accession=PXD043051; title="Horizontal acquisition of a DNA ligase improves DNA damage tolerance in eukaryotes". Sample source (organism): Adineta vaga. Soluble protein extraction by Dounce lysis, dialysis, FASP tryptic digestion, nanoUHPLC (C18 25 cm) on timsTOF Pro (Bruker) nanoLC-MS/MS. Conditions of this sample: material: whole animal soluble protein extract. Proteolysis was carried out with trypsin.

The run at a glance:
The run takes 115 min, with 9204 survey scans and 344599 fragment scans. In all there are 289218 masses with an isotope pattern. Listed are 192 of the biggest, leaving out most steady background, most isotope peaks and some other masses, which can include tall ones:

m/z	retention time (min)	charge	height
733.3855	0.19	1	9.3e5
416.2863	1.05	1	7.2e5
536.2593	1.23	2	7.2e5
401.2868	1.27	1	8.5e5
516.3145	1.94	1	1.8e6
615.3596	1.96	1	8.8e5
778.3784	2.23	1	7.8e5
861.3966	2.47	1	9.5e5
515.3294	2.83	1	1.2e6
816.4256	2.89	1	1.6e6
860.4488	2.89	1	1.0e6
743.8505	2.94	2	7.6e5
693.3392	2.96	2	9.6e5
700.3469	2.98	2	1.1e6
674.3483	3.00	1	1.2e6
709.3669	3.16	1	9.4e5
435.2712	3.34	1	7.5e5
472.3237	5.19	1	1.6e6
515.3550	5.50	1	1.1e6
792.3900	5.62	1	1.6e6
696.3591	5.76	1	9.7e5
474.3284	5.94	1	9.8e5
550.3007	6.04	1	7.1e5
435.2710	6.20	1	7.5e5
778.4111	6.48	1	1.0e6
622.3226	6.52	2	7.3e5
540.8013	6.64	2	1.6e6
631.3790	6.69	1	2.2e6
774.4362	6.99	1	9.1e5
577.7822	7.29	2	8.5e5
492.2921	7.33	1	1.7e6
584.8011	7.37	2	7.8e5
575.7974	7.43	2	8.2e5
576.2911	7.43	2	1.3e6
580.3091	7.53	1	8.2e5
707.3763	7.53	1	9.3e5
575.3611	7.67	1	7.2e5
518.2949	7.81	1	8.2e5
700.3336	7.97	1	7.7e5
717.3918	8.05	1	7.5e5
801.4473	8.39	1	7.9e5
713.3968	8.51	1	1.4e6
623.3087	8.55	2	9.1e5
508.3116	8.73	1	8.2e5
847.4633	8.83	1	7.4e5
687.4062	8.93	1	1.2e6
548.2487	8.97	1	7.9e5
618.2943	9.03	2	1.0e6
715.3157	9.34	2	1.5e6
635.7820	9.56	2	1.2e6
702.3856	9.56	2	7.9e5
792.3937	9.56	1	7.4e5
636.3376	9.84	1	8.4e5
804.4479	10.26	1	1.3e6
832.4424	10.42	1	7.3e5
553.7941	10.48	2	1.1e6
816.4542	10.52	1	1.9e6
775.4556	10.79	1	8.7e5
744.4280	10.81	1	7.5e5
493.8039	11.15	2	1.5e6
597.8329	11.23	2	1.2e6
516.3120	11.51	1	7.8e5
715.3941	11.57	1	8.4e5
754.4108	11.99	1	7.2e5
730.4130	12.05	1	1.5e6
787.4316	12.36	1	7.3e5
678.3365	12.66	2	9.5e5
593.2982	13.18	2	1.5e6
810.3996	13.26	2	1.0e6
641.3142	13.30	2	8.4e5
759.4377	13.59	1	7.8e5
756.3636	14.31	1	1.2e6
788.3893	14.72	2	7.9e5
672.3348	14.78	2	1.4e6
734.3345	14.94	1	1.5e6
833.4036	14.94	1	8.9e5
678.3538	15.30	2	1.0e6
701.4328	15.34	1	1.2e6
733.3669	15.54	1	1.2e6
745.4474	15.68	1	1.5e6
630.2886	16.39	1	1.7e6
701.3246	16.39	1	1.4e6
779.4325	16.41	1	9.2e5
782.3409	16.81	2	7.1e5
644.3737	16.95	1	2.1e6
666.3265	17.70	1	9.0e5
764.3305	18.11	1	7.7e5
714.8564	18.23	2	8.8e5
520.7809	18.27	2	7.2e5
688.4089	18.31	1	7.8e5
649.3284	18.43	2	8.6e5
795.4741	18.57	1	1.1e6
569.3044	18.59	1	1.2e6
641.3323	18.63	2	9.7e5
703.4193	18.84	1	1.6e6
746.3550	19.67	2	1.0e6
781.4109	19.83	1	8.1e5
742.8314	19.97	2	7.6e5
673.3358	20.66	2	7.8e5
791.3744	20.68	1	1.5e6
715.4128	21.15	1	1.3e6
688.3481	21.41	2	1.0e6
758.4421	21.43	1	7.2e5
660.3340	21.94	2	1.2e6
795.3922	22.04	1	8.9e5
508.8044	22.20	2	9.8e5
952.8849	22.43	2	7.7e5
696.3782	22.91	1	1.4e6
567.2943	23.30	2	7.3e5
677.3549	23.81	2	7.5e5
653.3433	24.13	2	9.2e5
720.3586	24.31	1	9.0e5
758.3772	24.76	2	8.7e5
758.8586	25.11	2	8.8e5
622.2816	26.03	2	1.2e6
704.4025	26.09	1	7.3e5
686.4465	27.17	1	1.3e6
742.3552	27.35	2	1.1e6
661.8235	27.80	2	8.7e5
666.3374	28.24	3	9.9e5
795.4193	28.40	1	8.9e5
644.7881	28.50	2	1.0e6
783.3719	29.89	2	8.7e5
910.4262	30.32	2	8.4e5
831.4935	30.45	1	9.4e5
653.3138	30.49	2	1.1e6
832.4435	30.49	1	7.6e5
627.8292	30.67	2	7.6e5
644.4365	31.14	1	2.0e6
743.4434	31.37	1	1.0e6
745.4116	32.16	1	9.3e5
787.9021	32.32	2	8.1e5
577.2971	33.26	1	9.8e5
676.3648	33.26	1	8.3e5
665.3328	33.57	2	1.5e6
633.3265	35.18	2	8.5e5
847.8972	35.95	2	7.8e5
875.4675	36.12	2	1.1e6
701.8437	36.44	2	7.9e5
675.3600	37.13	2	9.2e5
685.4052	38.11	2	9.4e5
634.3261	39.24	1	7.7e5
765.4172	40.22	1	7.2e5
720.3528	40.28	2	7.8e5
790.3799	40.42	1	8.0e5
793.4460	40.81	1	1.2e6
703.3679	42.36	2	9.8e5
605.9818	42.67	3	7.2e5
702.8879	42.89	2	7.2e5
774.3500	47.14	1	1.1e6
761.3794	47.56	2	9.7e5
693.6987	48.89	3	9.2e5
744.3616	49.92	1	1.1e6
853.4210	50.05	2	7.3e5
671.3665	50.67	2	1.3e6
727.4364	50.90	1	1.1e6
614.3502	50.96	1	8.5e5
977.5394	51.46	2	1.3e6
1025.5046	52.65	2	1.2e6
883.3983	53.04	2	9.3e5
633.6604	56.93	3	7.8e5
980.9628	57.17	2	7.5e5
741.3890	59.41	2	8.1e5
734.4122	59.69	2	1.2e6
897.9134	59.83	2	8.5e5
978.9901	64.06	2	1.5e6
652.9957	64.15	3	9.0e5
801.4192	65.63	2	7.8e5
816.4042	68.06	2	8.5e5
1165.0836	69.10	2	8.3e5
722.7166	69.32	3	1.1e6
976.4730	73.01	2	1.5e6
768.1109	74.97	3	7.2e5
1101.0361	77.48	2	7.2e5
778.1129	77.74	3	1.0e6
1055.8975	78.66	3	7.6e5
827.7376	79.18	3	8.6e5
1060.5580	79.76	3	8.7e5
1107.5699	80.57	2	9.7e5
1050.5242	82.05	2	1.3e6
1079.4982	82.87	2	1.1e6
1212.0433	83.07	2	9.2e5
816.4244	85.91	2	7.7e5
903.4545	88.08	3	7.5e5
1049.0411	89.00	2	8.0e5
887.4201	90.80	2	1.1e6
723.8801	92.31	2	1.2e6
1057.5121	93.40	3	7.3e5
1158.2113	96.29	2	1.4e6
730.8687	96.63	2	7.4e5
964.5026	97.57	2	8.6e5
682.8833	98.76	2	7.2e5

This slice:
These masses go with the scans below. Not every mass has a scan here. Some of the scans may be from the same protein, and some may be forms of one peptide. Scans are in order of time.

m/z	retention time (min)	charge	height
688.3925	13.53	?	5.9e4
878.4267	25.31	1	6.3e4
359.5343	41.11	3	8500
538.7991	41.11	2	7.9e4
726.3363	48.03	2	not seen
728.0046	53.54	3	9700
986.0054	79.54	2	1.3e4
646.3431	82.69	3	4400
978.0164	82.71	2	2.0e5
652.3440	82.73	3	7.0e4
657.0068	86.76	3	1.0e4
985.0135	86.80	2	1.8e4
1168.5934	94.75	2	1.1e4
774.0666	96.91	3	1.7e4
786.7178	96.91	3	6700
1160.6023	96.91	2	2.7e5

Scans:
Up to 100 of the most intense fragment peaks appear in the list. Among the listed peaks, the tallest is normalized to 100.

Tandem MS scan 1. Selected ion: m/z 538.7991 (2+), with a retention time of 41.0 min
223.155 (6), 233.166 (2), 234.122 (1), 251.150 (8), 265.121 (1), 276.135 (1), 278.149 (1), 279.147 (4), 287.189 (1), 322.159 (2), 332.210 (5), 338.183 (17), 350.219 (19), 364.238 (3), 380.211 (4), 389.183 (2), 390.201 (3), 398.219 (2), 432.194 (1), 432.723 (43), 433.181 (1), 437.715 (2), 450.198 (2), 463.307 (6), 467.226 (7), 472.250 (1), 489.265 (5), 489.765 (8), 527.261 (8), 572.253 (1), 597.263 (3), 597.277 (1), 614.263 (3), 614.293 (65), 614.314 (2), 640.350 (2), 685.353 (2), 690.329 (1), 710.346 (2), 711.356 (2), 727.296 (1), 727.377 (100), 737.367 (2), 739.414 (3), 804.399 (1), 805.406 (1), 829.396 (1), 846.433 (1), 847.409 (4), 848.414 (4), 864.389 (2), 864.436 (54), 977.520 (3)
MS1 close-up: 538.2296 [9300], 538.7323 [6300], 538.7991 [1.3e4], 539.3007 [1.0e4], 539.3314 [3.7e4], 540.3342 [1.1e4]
Fragment annotation:
y2 +YR: 338.183
y3 +E: 467.226
y4 +F: 614.293
y5 +L: 727.377
y6 +H: 864.436
y6 2+: 432.723
y7 +I: 977.520
y7 2+: 489.265
b3 +VIH: 350.219
b4 +L: 463.307
b6 +FE: 739.414
y3-NH3: 450.198
y4-NH3: 597.263
y5-NH3: 710.346
y6-H2O: 846.433
y6-NH3: 847.409
b3-H2O: 332.210
internal-IH-CO: 223.155
internal-IH: 251.150
internal-IHL: 364.238
internal-LFE: 390.201
internal-HLF: 398.219
internal-HLFE: 527.261
y6-NH3 isotope: 848.414
Matches:
1) VIHLFEYR	99%
Protein: Nucleolar protein 56 (EDS130_LOCUS5960, A0A813UGU8, Adineta ricciae)

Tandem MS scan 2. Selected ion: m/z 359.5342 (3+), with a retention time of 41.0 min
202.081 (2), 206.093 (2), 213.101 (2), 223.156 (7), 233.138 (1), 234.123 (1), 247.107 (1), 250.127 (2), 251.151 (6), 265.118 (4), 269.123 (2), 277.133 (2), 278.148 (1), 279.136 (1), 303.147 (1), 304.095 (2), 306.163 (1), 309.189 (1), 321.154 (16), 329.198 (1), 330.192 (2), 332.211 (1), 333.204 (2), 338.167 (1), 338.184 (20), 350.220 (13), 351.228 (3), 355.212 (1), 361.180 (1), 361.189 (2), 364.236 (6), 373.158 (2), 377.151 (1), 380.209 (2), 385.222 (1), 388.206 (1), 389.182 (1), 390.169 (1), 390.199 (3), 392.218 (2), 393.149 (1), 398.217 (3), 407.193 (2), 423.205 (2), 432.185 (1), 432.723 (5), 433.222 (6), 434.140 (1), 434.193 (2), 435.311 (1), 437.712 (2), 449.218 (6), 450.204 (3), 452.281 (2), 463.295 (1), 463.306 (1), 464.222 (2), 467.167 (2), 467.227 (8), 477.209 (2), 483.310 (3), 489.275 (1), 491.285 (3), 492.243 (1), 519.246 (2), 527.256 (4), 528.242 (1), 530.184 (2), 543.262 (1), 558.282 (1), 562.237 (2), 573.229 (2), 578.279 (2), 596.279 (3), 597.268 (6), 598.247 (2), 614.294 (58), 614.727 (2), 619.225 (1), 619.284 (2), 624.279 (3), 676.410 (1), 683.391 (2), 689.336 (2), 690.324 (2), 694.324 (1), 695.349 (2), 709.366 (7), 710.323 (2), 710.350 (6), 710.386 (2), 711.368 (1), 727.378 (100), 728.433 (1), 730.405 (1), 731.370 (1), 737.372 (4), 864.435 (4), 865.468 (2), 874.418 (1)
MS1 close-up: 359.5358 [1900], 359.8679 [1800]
The same neutral mass as scan 1, in a different charge state and at about the same time. The peaks in common include scan 1's b3, b4, y2, y3, y4, y5, y6 and y6 2+.
Fragment annotation:
y2 +YR: 338.184
y3 +E: 467.227
y4 +F: 614.294
y5 +L: 727.378
y6 +H: 864.435
y6 2+: 432.723
b3 +VIH: 350.220
b4 +L: 463.306
y2-NH3: 321.154
y3-H2O: 449.218
y3-NH3: 450.204
y4-H2O: 596.279
y4-NH3: 597.268
y5-H2O: 709.366
y5-NH3: 710.350
b3-H2O: 332.211
a4: 435.311
internal-IH-CO: 223.156
internal-IH: 251.151
internal-IHL: 364.236
internal-HLF: 398.217
Matches:
1) VIHLFEYR	99%
Protein: Nucleolar protein 56 (EDS130_LOCUS5960, A0A813UGU8, Adineta ricciae)

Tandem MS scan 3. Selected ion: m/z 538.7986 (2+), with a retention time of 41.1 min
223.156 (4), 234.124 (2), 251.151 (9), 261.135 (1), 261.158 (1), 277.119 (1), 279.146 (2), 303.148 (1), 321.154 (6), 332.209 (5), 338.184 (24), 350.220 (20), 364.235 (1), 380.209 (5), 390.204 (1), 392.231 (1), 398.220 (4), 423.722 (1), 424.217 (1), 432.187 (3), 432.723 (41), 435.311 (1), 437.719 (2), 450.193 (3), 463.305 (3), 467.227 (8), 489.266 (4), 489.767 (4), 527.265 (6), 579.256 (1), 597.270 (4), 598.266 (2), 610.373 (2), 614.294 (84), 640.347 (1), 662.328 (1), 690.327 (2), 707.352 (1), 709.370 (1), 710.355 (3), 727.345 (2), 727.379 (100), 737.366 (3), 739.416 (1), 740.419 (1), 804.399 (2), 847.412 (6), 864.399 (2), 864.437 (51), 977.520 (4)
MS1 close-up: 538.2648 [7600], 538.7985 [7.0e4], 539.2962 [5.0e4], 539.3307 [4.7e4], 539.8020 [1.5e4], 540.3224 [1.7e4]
The same precursor as scan 1 and at about the same time. Recurring here: scan 1's y2, y3, y4, y5, y6, y6 2+, y7 and y7 2+.
Fragment annotation:
y2 +YR: 338.184
y3 +E: 467.227
y4 +F: 614.294
y5 +L: 727.379
y6 +H: 864.437
y6 2+: 432.723
y7 +I: 977.520
y7 2+: 489.266
b3 +VIH: 350.220
b4 +L: 463.305
b5 +F: 610.373
b6 +E: 739.416
y2-NH3: 321.154
y4-NH3: 597.270
y5-H2O: 709.370
y5-NH3: 710.355
y6-NH3: 847.412
y6-H2O 2+: 423.722
b3-H2O: 332.209
a4: 435.311
internal-IH-CO: 223.156
internal-IH: 251.151
internal-FE: 277.119
internal-IHL: 364.235
internal-LFE: 390.204
internal-HLF: 398.220
internal-HLFE: 527.265
y7 2+ isotope: 489.767
Matches:
1) VIHLFEYR	99%
Protein: Nucleolar protein 56 (EDS130_LOCUS5960, A0A813UGU8, Adineta ricciae)

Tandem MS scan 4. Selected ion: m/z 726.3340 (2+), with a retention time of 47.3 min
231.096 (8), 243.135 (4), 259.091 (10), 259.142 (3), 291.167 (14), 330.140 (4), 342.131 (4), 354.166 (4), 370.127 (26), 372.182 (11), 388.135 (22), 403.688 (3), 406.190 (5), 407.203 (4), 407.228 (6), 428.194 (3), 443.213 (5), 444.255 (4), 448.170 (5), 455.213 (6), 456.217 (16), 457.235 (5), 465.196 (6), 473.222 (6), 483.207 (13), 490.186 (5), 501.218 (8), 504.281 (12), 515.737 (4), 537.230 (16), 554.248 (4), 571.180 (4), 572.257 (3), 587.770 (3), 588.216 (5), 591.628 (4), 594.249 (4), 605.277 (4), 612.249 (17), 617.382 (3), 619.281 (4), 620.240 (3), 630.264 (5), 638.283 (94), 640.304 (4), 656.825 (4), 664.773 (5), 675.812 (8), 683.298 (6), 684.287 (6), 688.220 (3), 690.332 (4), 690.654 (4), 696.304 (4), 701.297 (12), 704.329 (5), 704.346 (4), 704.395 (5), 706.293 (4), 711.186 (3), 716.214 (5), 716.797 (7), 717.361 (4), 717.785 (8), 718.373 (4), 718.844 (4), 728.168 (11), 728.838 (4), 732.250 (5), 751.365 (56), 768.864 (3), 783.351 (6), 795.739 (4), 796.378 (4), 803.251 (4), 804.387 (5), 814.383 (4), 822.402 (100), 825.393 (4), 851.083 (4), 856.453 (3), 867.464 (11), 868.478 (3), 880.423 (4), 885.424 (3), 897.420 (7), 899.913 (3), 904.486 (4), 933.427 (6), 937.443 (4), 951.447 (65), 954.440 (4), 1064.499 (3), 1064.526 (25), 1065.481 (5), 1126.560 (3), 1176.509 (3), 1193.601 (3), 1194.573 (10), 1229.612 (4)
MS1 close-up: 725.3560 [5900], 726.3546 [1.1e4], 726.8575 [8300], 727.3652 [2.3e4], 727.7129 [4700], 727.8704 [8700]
Fragment annotation:
y3 +SGK: 291.167
y4 +D: 406.190
y5 +M: 537.230
y6 +T: 638.283
y7 +I: 751.365
y8 +A: 822.402
y9 +E: 951.447
y10 +L: 1064.526
b2 +EE: 259.091
b3 +E: 388.135
b4 +L: 501.218
b5 +E: 630.264
b6 +A: 701.297
b7 +I: 814.383
y8-H2O: 804.387
y9-H2O: 933.427
b3-H2O: 370.127
b4-H2O: 483.207
b5-H2O: 612.249
b6-H2O: 683.298
b7-H2O: 796.378
b8-H2O: 897.420
a2: 231.096
a4: 473.222
internal-EL: 243.135
internal-ELEA: 443.213
Matches:
1) EEELEAITMDSGK	99%
Protein: Nucleolar protein 56 (EDS130_LOCUS5960, A0A813UGU8, Adineta ricciae)

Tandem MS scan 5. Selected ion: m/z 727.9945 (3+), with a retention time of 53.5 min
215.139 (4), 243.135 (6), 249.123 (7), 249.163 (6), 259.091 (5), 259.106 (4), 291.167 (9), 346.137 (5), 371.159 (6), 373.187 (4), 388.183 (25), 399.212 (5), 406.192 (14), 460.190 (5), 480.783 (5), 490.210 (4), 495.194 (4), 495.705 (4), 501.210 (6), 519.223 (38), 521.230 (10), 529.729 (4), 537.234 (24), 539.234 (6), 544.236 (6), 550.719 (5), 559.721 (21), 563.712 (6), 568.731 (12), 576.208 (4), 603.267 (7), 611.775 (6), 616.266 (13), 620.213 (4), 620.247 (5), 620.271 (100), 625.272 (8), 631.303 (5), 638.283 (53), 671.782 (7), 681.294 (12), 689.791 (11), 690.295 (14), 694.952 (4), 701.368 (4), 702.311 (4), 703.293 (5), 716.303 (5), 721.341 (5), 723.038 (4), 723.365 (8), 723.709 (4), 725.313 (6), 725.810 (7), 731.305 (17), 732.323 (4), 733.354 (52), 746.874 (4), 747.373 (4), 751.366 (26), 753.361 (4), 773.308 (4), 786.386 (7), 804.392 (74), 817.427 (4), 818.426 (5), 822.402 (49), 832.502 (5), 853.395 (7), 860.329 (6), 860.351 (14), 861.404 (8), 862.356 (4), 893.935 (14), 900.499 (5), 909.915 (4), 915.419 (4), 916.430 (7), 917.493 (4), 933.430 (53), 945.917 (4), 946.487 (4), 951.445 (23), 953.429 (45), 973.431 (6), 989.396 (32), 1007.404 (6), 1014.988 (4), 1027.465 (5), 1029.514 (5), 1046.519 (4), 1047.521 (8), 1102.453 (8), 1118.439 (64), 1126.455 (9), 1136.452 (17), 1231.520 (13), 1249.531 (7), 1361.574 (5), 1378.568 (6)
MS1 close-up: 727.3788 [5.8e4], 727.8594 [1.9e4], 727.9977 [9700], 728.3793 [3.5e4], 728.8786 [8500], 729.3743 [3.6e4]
Fragment annotation: nothing assigned
Matches: unassigned

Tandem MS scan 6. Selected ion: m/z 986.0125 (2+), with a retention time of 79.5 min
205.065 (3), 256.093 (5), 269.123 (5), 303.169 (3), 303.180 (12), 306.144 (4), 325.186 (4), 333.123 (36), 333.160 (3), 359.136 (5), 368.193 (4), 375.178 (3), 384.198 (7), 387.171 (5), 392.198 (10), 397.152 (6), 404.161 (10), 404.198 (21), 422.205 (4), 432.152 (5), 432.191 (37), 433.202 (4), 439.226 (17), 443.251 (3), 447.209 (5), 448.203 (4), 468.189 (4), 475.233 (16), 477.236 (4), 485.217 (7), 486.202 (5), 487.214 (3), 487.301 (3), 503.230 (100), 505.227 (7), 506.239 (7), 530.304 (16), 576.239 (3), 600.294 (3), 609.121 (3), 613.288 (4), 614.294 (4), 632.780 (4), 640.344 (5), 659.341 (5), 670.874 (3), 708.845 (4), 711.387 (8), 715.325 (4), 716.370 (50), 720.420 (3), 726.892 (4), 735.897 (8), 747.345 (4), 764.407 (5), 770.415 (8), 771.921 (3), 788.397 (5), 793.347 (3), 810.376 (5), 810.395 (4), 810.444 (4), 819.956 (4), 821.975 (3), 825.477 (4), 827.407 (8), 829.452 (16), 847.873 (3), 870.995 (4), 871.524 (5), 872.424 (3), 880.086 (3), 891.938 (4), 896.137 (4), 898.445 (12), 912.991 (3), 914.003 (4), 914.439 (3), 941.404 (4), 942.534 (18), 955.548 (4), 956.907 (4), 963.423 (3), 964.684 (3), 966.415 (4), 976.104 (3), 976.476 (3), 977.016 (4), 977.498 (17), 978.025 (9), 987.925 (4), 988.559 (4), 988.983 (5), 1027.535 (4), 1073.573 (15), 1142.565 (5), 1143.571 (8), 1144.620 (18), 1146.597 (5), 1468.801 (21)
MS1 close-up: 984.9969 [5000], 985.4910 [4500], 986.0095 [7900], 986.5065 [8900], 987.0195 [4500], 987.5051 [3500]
Fragment annotation:
y3 +GAR: 303.180
y5 +QV: 530.304
y6 +E: 659.341
y7 +G: 716.370
y8 +I: 829.452
y9 +L: 942.534
y10 +M: 1073.573
y11 +A: 1144.620
y14 +PNL: 1468.801
y15 2+ +A: 770.415
y16 2+ +V: 819.956
b2 +M[Oxidation]G: 205.065
b3 +Q: 333.123
b4 +V: 432.191
b5 +A: 503.230
b8 +PNL: 827.407
b9 +A: 898.445
b11 +ML: 1142.565
b3-CH4SO: 269.123
b4-CH4SO: 368.193
b5-H2O: 485.217
b5-NH3: 486.202
b8-NH3: 810.376
a4: 404.198
a5: 475.233
prec-H2O 2+: 977.016
prec-NH3 2+: 977.498
internal-PNL: 325.186
internal-PNLAML: 640.344
Matches:
1) M[Oxidation]GQVAPNLAMLIGEQVGAR	99%
Protein: Nucleolar protein 56 (EDS130_LOCUS5960, A0A813UGU8, Adineta ricciae)

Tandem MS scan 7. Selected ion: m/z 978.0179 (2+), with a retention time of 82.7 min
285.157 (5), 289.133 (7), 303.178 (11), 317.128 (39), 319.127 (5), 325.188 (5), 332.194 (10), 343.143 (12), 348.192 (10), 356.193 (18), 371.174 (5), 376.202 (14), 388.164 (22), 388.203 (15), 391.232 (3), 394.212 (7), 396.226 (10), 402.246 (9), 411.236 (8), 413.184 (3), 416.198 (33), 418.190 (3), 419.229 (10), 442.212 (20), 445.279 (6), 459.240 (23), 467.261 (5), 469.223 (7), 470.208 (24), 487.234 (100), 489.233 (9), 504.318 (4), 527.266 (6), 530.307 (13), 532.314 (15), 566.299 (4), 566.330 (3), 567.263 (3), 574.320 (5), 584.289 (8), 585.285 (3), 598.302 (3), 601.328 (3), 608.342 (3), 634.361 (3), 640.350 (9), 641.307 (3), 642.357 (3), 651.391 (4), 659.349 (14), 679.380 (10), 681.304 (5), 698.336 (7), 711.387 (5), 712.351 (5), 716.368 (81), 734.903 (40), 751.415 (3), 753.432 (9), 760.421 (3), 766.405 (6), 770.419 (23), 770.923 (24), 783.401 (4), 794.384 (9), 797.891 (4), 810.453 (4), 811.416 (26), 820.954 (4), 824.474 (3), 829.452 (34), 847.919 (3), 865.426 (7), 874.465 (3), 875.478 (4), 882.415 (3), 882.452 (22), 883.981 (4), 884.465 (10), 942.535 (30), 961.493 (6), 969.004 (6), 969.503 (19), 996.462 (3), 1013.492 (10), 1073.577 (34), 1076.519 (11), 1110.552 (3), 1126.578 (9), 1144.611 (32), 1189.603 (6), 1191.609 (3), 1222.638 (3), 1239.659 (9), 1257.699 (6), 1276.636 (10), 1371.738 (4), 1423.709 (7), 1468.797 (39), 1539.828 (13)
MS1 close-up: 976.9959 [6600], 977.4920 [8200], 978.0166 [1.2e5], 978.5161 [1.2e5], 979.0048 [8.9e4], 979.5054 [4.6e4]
Compared with scan 6, the neutral mass is about 15.99 Da lighter. Shared peaks include scan 6's y6, y7, y8, y9, y10, y11, y14 and y15 2+. Moved by the same mass: scan 6's b3 to 317.128, b4 to 416.198, b5 to 487.234, b8 to 811.416, b9 to 882.452.
Fragment annotation:
y3 +GAR: 303.178
y4 +V: 402.246
y5 +Q: 530.307
y6 +E: 659.349
y7 +G: 716.368
y8 +I: 829.452
y9 +L: 942.535
y10 +M: 1073.577
y11 +A: 1144.611
y12 +L: 1257.699
y13 +N: 1371.738
y14 +P: 1468.797
y14 2+: 734.903
y15 +A: 1539.828
y15 2+: 770.419
y17 2+ +QV: 883.981
b3 +MGQ: 317.128
b4 +V: 416.198
b5 +A: 487.234
b6 +P: 584.289
b7 +N: 698.336
b8 +L: 811.416
b9 +A: 882.452
b10 +M: 1013.492
b11 +L: 1126.578
b12 +I: 1239.659
y17-NH3 2+: 875.478
b5-H2O: 469.223
b5-NH3: 470.208
b6-NH3: 567.263
b7-NH3: 681.304
b8-NH3: 794.384
b9-NH3: 865.426
b10-NH3: 996.462
b12-NH3: 1222.638
a3: 289.133
a4: 388.203
a5: 459.240
prec-H2O 2+: 969.004
prec-NH3 2+: 969.503
internal-GQV: 285.157
internal-PNL: 325.188
internal-GQVA: 356.193
internal-QVAP: 396.226
internal-PNLAM: 527.266
internal-PNLAML: 640.350
y15 2+ isotope: 770.923
Matches:
1) MGQVAPNLAMLIGEQVGAR	99%
Protein: Nucleolar protein 56 (EDS130_LOCUS5960, A0A813UGU8, Adineta ricciae)

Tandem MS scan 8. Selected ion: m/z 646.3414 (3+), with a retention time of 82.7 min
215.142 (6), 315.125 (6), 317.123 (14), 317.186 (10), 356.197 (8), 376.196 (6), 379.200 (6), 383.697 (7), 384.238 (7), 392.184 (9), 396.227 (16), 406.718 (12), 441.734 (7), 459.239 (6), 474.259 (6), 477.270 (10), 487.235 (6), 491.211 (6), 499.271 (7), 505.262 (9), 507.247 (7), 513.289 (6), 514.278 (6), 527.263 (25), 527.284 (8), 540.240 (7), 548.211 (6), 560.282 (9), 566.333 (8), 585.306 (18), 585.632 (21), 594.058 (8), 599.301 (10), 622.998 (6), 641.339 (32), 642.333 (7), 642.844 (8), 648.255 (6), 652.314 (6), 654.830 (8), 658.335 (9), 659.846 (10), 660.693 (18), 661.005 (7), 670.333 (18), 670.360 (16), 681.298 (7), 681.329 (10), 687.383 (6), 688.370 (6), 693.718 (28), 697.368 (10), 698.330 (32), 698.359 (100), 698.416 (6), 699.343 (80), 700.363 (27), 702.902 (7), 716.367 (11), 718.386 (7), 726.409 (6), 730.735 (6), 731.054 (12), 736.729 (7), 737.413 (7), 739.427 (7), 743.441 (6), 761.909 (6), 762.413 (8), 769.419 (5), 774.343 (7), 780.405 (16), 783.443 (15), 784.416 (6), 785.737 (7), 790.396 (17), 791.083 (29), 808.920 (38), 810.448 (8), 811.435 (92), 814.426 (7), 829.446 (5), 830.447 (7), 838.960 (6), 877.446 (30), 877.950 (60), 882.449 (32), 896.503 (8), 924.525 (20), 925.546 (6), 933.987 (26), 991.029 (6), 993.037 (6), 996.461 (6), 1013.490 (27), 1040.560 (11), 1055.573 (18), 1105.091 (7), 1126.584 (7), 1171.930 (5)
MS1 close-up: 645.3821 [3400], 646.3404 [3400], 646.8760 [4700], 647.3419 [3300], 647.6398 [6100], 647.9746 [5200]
Fragment annotation: nothing assigned
Matches: no reliable match

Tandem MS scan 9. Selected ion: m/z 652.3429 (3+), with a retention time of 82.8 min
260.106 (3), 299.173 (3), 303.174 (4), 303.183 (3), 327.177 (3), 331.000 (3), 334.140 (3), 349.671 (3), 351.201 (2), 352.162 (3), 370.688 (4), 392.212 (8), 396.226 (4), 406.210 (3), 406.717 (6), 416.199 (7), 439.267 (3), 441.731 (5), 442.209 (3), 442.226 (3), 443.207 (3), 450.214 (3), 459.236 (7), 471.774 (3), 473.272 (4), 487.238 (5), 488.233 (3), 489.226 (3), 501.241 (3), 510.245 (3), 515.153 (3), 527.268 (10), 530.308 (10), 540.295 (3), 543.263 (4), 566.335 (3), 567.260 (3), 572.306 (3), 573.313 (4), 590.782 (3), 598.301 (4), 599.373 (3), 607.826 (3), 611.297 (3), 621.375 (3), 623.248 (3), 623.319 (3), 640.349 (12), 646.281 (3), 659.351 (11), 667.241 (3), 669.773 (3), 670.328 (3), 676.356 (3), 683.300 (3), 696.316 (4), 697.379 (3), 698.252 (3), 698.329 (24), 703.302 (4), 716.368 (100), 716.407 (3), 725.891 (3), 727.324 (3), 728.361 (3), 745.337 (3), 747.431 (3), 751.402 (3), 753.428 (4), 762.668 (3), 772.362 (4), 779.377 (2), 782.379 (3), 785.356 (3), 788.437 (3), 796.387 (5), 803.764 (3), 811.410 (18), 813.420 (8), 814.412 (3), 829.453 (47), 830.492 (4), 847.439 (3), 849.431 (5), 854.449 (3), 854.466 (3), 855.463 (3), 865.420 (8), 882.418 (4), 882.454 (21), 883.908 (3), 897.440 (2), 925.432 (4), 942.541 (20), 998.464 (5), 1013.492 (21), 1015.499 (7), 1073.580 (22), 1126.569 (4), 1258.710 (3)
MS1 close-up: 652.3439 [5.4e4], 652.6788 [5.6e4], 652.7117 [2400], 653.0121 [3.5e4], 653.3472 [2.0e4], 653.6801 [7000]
The same neutral mass as scan 7, at another charge and at about the same time. Recurring here: that scan's b11, y3, y5, y6, y7, y8, y9 and y10.
Fragment annotation:
y3 +GAR: 303.174
y5 +QV: 530.308
y6 +E: 659.351
y7 +G: 716.368
y8 +I: 829.453
y9 +L: 942.541
y9 2+: 471.774
y10 +M: 1073.580
b4: 416.199
b5 +A: 487.238
b7 +PN: 698.329
b8 +L: 811.410
b9 +A: 882.454
b10 +M: 1013.492
b11 +L: 1126.569
y8-NH3 2+: 406.717
y14-H2O 2+: 725.891
b6-NH3: 567.260
b9-NH3: 865.420
internal-QVA: 299.173
internal-QVAP: 396.226
internal-PNLAM: 527.268
internal-PNLAML: 640.349
Matches:
1) MGQVAPNLAMLIGEQVGAR	99%
Protein: Nucleolar protein 56 (EDS130_LOCUS5960, A0A813UGU8, Adineta ricciae)

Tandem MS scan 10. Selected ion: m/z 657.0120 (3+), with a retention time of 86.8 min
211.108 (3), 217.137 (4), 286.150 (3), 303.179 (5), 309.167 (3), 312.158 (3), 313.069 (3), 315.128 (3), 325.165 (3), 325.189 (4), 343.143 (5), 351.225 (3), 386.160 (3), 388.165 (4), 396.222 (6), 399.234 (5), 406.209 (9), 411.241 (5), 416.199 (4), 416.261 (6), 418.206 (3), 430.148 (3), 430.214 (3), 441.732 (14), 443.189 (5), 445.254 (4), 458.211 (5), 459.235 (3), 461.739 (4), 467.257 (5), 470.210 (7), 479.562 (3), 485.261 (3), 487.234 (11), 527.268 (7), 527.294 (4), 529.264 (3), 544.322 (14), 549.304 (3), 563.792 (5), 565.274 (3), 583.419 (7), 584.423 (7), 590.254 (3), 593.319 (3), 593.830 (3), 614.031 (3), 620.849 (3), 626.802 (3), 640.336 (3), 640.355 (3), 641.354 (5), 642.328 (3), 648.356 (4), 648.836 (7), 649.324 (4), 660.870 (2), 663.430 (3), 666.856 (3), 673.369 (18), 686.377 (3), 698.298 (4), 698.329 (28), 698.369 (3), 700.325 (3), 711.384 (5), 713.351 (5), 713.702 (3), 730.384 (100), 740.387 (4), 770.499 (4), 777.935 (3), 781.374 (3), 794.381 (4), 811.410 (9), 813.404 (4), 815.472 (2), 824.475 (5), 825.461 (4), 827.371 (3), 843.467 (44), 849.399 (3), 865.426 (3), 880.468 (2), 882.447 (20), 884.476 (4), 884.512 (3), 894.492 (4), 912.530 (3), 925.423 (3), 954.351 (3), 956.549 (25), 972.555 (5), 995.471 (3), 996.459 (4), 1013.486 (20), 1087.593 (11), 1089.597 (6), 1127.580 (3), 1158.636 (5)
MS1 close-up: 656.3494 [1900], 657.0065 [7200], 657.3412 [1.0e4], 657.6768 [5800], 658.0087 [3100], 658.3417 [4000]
Fragment annotation:
y4: 416.261
y5 +Q: 544.322
y6 +E: 673.369
y7 +G: 730.384
y8 +I: 843.467
y9 +L: 956.549
y10 +M: 1087.593
y11 +A: 1158.636
b4: 416.199
b5 +A: 487.234
b7 +PN: 698.329
b8 +L: 811.410
b9 +A: 882.447
b10 +M: 1013.486
y4-NH3: 399.234
y5-NH3: 527.294
y7-NH3: 713.351
y8-H2O: 825.461
b5-NH3: 470.210
b8-NH3: 794.381
b9-NH3: 865.426
b10-H2O: 995.471
b10-NH3: 996.459
a5: 459.235
internal-GEQ: 315.128
internal-PNL: 325.189
internal-QVAP: 396.222
internal-NLAM: 430.214
internal-PNLAM: 527.268
Matches:
1) MGQVAPNLAMLIGEQVGAR[Methyl]	35%
2) none of these	65%
Protein: Nucleolar protein 56 (EDS130_LOCUS5960, A0A813UGU8, Adineta ricciae), if the peptide is right

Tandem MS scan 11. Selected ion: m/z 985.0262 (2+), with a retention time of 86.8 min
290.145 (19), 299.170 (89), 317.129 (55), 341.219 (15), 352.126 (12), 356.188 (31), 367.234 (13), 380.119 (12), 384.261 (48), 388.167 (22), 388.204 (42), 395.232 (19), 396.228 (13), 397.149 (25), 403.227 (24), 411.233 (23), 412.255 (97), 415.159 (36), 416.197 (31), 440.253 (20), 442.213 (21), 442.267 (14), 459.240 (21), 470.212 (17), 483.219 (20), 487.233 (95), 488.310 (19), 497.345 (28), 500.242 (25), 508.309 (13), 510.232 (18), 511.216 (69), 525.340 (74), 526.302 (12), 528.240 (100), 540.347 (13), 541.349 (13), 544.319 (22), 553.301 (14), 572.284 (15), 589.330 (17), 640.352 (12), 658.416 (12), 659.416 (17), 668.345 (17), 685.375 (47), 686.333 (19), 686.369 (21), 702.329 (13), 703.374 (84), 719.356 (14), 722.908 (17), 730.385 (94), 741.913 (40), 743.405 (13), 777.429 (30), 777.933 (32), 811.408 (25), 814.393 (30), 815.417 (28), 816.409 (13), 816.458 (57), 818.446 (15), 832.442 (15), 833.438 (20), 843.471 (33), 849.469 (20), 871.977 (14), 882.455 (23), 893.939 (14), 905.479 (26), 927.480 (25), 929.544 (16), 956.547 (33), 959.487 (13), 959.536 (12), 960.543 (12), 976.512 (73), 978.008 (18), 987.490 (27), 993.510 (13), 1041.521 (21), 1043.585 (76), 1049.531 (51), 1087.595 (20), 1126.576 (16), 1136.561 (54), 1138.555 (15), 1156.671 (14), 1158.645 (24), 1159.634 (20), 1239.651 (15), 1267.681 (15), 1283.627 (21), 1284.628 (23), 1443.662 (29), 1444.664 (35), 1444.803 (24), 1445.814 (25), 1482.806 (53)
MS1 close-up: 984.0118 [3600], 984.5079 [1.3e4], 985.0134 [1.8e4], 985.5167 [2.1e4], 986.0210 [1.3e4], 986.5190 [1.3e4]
Fragment annotation:
y5: 544.319
y7 +GE: 730.385
y8 +I: 843.471
y9 +L: 956.547
y10 +M: 1087.595
y11 +A: 1158.645
y14 +PNL: 1482.806
y14 2+: 741.913
y15 2+ +A: 777.429
b3 +MGQ: 317.129
b4 +V: 416.197
b5 +A: 487.233
b8 +PNL: 811.408
b9 +A: 882.455
b11 +ML: 1126.576
b12 +I: 1239.651
y16-NH3 2+: 818.446
b5-NH3: 470.212
a4: 388.204
a5: 459.240
prec-NH3 2+: 976.512
internal-QVA: 299.170
internal-PNLAML: 640.352
y15 2+ isotope: 777.933
Matches:
1) MGQVAPNLAMLIGEQVGAR[Methyl]	50%
2) MGQVAPNLAMLIGE[Methyl]QVGAR	35%
3) none of these	15%
Localization is not certain.
Protein: Nucleolar protein 56 (EDS130_LOCUS5960, A0A813UGU8, Adineta ricciae)

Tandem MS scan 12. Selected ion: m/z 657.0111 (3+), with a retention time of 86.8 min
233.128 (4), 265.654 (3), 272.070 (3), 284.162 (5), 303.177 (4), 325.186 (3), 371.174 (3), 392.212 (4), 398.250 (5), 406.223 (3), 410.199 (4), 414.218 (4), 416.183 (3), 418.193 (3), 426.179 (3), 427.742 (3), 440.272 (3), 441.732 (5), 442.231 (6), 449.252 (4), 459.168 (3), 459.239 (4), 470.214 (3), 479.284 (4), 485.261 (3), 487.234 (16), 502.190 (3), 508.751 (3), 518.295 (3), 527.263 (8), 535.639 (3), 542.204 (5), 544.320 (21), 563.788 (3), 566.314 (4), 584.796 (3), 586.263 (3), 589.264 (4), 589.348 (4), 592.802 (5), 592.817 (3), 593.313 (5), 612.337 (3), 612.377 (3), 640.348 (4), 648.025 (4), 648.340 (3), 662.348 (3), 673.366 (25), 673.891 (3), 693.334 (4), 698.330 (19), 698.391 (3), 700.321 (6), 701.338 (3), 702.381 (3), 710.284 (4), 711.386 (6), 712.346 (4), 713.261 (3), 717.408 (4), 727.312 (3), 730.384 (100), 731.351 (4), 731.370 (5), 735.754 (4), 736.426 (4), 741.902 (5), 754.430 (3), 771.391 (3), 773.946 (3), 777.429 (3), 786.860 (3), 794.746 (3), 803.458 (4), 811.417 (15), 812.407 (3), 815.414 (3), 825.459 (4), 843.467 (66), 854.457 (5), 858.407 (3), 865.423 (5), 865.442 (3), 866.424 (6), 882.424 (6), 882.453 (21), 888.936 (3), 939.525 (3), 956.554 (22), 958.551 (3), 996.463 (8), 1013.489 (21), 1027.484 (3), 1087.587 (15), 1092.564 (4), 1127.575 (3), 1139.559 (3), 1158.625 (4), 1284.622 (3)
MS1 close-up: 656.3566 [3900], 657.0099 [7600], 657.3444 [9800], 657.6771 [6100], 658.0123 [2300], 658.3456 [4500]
Fragment annotation:
y3 +GAR: 303.177
y5 2+ +QV: 265.654
y6 +E[Methyl]: 673.366
y7 +G: 730.384
y8 +I: 843.467
y9 +L: 956.554
y10 +M: 1087.587
y11 +A: 1158.625
y14 2+ +PNL: 741.902
y15 2+ +A: 777.429
b5: 487.234
b7 +PN: 698.330
b8 +L: 811.417
b9 +A: 882.453
b10 +M: 1013.489
y8-H2O: 825.459
y9-NH3: 939.525
b5-NH3: 470.214
b9-NH3: 865.423
b10-NH3: 996.463
a5: 459.239
a9: 854.457
internal-PNL: 325.186
internal-IGE[Methyl]Q: 442.231
internal-PNLAM: 527.263
internal-PNLAML: 640.348
Matches:
1) MGQVAPNLAMLIGE[Methyl]QVGAR	15%
2) MGQVAPNLAMLIGEQVGAR[Methyl]	15%
3) none of these	70%
Localization is not certain.
Protein: Nucleolar protein 56 (EDS130_LOCUS5960, A0A813UGU8, Adineta ricciae), if the peptide is right

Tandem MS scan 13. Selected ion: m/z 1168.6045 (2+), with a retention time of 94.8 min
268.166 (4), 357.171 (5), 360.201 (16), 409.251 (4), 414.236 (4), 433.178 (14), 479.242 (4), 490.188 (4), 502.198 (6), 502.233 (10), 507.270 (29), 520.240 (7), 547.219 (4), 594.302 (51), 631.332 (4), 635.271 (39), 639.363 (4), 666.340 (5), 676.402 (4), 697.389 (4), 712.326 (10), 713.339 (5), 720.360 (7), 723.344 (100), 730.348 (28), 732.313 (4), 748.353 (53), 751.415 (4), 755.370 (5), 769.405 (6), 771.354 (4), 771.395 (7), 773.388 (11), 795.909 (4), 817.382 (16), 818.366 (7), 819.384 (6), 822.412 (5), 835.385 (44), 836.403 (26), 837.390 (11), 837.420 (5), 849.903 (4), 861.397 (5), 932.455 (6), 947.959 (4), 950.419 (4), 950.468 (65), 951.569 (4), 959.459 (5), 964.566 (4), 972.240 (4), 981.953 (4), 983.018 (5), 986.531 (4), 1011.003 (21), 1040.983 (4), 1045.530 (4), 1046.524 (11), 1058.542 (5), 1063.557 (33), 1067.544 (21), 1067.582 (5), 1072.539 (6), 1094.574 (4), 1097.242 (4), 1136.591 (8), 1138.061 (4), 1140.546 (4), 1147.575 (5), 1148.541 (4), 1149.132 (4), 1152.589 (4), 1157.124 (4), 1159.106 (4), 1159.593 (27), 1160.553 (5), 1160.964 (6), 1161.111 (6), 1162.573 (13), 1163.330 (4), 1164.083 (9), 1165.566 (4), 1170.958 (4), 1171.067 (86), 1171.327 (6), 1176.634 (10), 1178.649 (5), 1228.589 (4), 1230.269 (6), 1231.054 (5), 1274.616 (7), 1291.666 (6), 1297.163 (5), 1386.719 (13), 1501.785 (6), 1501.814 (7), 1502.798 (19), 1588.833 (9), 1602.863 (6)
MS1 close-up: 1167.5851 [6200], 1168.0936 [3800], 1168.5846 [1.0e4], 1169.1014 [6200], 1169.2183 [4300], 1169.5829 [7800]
Fragment annotation:
y3 +ANR: 360.201
y4 +F: 507.270
y5 +S: 594.302
y6 +E: 723.344
y8 +NI: 950.468
y9 +I: 1063.557
y10 +L: 1176.634
y11 +D: 1291.666
y13 +PI: 1501.814
y13 2+: 751.415
y14 +S: 1588.833
y18 2+: 1011.003
y19 2+ +I: 1067.544
b5: 520.240
b6 +D: 635.271
b7 +I: 748.353
b8 +S: 835.385
b9 +P: 932.455
b10 +I: 1045.530
b11 +D: 1160.553
b13 +LI: 1386.719
y9-NH3: 1046.524
y11-NH3: 1274.616
y19-H2O 2+: 1058.542
b5-H2O: 502.233
b7-H2O: 730.348
b8-CH4SO: 771.395
b8-H2O: 817.382
a7: 720.360
prec-CH4SO 2+: 1136.591
prec-H2O 2+: 1159.593
internal-IGM[Oxidation]D: 433.178
Matches:
1) TTIGM[Oxidation]DISPIDLINIESFANR	99%
Protein: Nucleolar protein 56 (EDS130_LOCUS5960, A0A813UGU8, Adineta ricciae)

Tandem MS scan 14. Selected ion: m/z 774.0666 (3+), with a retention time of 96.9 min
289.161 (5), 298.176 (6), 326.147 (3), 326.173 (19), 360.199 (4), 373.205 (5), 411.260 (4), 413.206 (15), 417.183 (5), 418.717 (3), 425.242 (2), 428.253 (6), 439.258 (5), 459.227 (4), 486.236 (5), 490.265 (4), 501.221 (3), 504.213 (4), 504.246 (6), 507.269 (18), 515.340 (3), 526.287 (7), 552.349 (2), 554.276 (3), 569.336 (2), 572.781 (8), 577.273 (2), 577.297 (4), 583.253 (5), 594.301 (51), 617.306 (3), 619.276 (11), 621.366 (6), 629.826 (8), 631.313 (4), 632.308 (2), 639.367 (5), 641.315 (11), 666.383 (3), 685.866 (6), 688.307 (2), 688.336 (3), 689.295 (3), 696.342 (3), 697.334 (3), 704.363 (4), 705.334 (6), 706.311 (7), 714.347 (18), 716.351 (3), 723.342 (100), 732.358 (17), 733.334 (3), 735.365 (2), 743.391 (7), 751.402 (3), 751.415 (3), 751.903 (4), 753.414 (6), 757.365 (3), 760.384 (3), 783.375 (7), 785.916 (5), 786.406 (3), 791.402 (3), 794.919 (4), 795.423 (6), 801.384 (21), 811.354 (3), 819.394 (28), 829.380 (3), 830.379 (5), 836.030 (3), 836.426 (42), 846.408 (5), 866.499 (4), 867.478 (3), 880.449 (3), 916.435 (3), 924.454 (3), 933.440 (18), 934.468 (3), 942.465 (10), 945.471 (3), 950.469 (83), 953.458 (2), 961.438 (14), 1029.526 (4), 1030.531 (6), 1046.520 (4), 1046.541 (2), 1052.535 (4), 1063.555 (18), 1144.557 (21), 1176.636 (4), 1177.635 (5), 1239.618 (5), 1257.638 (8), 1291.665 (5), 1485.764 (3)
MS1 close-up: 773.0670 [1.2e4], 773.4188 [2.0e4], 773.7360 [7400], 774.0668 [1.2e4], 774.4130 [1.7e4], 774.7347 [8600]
Compared with scan 13, the neutral mass is about 16.02 Da lighter. Shared peaks include scan 13's y4, y5, y6, y8, y9, y10, y11 and y13 2+. Shifted by that mass: scan 13's b9 to 916.435, b10 to 1029.526, b11 to 1144.557.
Fragment annotation:
y2 +NR: 289.161
y3 +A: 360.199
y4 +F: 507.269
y5 +S: 594.301
y6 +E: 723.342
y7 +I: 836.426
y7 2+: 418.717
y8 +N: 950.469
y9 +I: 1063.555
y10 +L: 1176.636
y11 +D: 1291.665
y13 2+ +PI: 751.402
y14 2+ +S: 794.919
b4: 373.205
b5 +M: 504.246
b6 +D: 619.276
b7 +I: 732.358
b8 +S: 819.394
b9 +P: 916.435
b10 +I: 1029.526
b11 +D: 1144.557
b12 +L: 1257.638
y5-NH3: 577.273
y6-H2O: 705.334
y6-NH3: 706.311
y8-NH3: 933.440
y9-NH3: 1046.520
y14-H2O 2+: 785.916
y14-NH3 2+: 786.406
b3-H2O: 298.176
b5-H2O: 486.236
b7-H2O: 714.347
b8-H2O: 801.384
b12-H2O: 1239.618
a7: 704.363
a8: 791.402
internal-PID: 326.173
internal-ISPI: 411.260
internal-DISP: 413.206
internal-IGMD: 417.183
internal-PIDL: 439.258
internal-PIDLIN: 666.383
y13 2+ isotope: 751.903
y14 2+ isotope: 795.423
y10 isotope: 1177.635
Matches:
1) TTIGMDISPIDLINIESFANR	99%
Protein: Nucleolar protein 56 (EDS130_LOCUS5960, A0A813UGU8, Adineta ricciae)

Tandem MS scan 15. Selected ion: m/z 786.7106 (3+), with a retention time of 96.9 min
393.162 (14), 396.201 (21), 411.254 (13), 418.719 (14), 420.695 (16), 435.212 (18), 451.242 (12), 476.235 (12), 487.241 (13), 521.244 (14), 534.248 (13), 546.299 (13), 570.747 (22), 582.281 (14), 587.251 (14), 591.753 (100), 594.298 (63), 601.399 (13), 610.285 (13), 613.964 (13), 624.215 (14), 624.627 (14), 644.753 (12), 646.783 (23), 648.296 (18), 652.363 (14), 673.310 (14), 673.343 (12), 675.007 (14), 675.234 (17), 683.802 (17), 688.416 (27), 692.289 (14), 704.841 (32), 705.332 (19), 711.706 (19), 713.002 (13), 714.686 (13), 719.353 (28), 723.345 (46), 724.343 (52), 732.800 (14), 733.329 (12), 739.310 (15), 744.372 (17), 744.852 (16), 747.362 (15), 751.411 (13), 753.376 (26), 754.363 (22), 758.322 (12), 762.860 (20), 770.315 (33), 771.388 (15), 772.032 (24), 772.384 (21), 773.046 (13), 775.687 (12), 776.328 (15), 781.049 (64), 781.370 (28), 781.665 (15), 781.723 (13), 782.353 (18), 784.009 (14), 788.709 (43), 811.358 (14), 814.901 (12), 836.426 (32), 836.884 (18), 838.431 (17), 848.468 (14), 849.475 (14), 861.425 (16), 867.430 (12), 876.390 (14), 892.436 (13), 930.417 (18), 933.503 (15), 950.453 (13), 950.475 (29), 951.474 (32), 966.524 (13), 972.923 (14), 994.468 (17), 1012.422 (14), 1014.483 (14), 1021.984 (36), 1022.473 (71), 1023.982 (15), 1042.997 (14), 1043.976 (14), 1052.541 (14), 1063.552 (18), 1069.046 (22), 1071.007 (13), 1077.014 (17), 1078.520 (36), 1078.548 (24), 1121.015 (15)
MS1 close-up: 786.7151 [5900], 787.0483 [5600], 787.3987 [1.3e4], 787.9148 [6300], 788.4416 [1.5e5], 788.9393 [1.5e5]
Fragment annotation:
y5: 594.298
y6 +E: 723.345
y7 +I: 836.426
y7 2+: 418.719
y8 +N: 950.475
y9 +I: 1063.552
y13 2+: 751.411
y18 2+: 1021.984
y19 2+ +I: 1078.520
y19 3+: 719.353
b7: 770.315
y6-H2O: 705.332
prec-NH3 3+: 781.049
y8 isotope: 951.474
Matches:
1) TTIGMDISPIDLINIESFANR with a calcium ion in place of two protons (+37.947 Da); the site is not settled	40%
2) none of these	60%
Protein: Nucleolar protein 56 (EDS130_LOCUS5960, A0A813UGU8, Adineta ricciae), if the peptide is right

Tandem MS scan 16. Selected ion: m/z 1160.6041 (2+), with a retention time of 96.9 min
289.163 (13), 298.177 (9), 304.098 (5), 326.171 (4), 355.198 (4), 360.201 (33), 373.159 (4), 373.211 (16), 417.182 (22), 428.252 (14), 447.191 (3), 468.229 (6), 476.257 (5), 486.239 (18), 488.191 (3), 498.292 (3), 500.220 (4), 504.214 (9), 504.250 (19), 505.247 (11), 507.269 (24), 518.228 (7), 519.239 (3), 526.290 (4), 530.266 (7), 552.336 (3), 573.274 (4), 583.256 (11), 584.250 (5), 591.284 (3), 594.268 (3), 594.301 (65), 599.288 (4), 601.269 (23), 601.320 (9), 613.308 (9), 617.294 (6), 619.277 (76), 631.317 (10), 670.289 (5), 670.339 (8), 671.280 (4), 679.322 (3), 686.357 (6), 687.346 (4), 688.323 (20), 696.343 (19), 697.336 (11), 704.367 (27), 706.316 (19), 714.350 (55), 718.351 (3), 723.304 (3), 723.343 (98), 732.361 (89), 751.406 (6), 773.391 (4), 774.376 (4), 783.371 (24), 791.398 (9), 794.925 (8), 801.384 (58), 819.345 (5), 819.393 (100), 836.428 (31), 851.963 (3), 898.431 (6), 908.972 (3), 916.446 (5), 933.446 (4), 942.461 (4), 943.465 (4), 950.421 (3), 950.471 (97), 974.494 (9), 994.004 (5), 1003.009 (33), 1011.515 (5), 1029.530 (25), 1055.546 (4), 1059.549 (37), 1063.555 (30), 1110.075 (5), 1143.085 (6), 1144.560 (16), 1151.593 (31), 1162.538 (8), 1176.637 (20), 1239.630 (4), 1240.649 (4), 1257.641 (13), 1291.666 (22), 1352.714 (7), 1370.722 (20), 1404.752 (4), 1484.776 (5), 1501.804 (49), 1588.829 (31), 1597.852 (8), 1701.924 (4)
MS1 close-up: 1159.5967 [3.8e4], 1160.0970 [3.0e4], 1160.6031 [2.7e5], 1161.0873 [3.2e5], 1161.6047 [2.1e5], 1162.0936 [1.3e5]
The same neutral mass as scan 14, at another charge and at about the same time. Recurring here: scan 14's y6, y7, y8, y9, y10, y11, y13 2+ and y14 2+.
Fragment annotation:
y2 +NR: 289.163
y3 +A: 360.201
y4 +F: 507.269
y5 +S: 594.301
y6 +E: 723.343
y7 +I: 836.428
y8 +N: 950.471
y9 +I: 1063.555
y10 +L: 1176.637
y11 +D: 1291.666
y12 +I: 1404.752
y13 +P: 1501.804
y13 2+: 751.406
y14 +S: 1588.829
y14 2+: 794.925
y15 +I: 1701.924
y16 2+ +D: 908.972
y17 2+ +M: 974.494
y18 2+ +G: 1003.009
y19 2+ +I: 1059.549
y20 2+ +T: 1110.075
b4: 373.211
b5 +M: 504.250
b6 +D: 619.277
b7 +I: 732.361
b8 +S: 819.393
b9 +P: 916.446
b10 +I: 1029.530
b11 +D: 1144.560
b12 +L: 1257.641
b13 +I: 1370.722
b14 +N: 1484.776
b15 +I: 1597.852
y6-NH3: 706.316
y8-NH3: 933.446
y18-H2O 2+: 994.004
b3-H2O: 298.177
b4-H2O: 355.198
b5-H2O: 486.239
b6-H2O: 601.269
b7-H2O: 714.350
b8-H2O: 801.384
b9-H2O: 898.431
b10-H2O: 1011.515
b12-H2O: 1239.630
b13-H2O: 1352.714
a5: 476.257
a6: 591.284
a7: 704.367
a8: 791.398
prec-H2O 2+: 1151.593
internal-GMD: 304.098
internal-PID: 326.171
internal-IGMD: 417.182
internal-MDIS: 447.191
internal-PIDLI: 552.336
Matches:
1) TTIGMDISPIDLINIESFANR	99%
Protein: Nucleolar protein 56 (EDS130_LOCUS5960, A0A813UGU8, Adineta ricciae)

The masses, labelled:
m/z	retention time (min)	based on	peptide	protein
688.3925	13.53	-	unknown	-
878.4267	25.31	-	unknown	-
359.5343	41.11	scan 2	VIHLFEYR	Nucleolar protein 56 (A0A813UGU8)
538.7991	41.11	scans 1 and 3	VIHLFEYR	Nucleolar protein 56 (A0A813UGU8)
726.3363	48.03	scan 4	EEELEAITMDSGK	Nucleolar protein 56 (A0A813UGU8)
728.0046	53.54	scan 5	unknown	-
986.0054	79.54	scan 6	M[Oxidation]GQVAPNLAMLIGEQVGAR	Nucleolar protein 56 (A0A813UGU8)
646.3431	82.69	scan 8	unknown	-
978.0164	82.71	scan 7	MGQVAPNLAMLIGEQVGAR	Nucleolar protein 56 (A0A813UGU8)
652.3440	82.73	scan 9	MGQVAPNLAMLIGEQVGAR	Nucleolar protein 56 (A0A813UGU8)
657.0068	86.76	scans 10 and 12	MGQVAPNLAMLIGEQVGAR[Methyl] (only a guess)	Nucleolar protein 56 (A0A813UGU8), if the peptide is right
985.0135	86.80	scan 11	MGQVAPNLAMLIGEQVGAR[Methyl] (site uncertain)	Nucleolar protein 56 (A0A813UGU8)
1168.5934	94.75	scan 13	TTIGM[Oxidation]DISPIDLINIESFANR	Nucleolar protein 56 (A0A813UGU8)
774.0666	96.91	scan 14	TTIGMDISPIDLINIESFANR	Nucleolar protein 56 (A0A813UGU8)
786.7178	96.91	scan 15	TTIGMDISPIDLINIESFANR, carrying a calcium ion in place of two protons (+37.947 Da) at an undetermined site (only a guess)	Nucleolar protein 56 (A0A813UGU8), if the peptide is right
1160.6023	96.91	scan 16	TTIGMDISPIDLINIESFANR	Nucleolar protein 56 (A0A813UGU8)

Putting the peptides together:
- Scans 1, 2, 3, 4, 6, 7, 9, 11, 13, 14 and 16: 4 peptides of Nucleolar protein 56 (EDS130_LOCUS5960, A0A813UGU8, Adineta ricciae). These scans cover residues 230-242, 252-280 and 291-309 of its 477 residues. Scans 10, 12 and 15 may belong here too.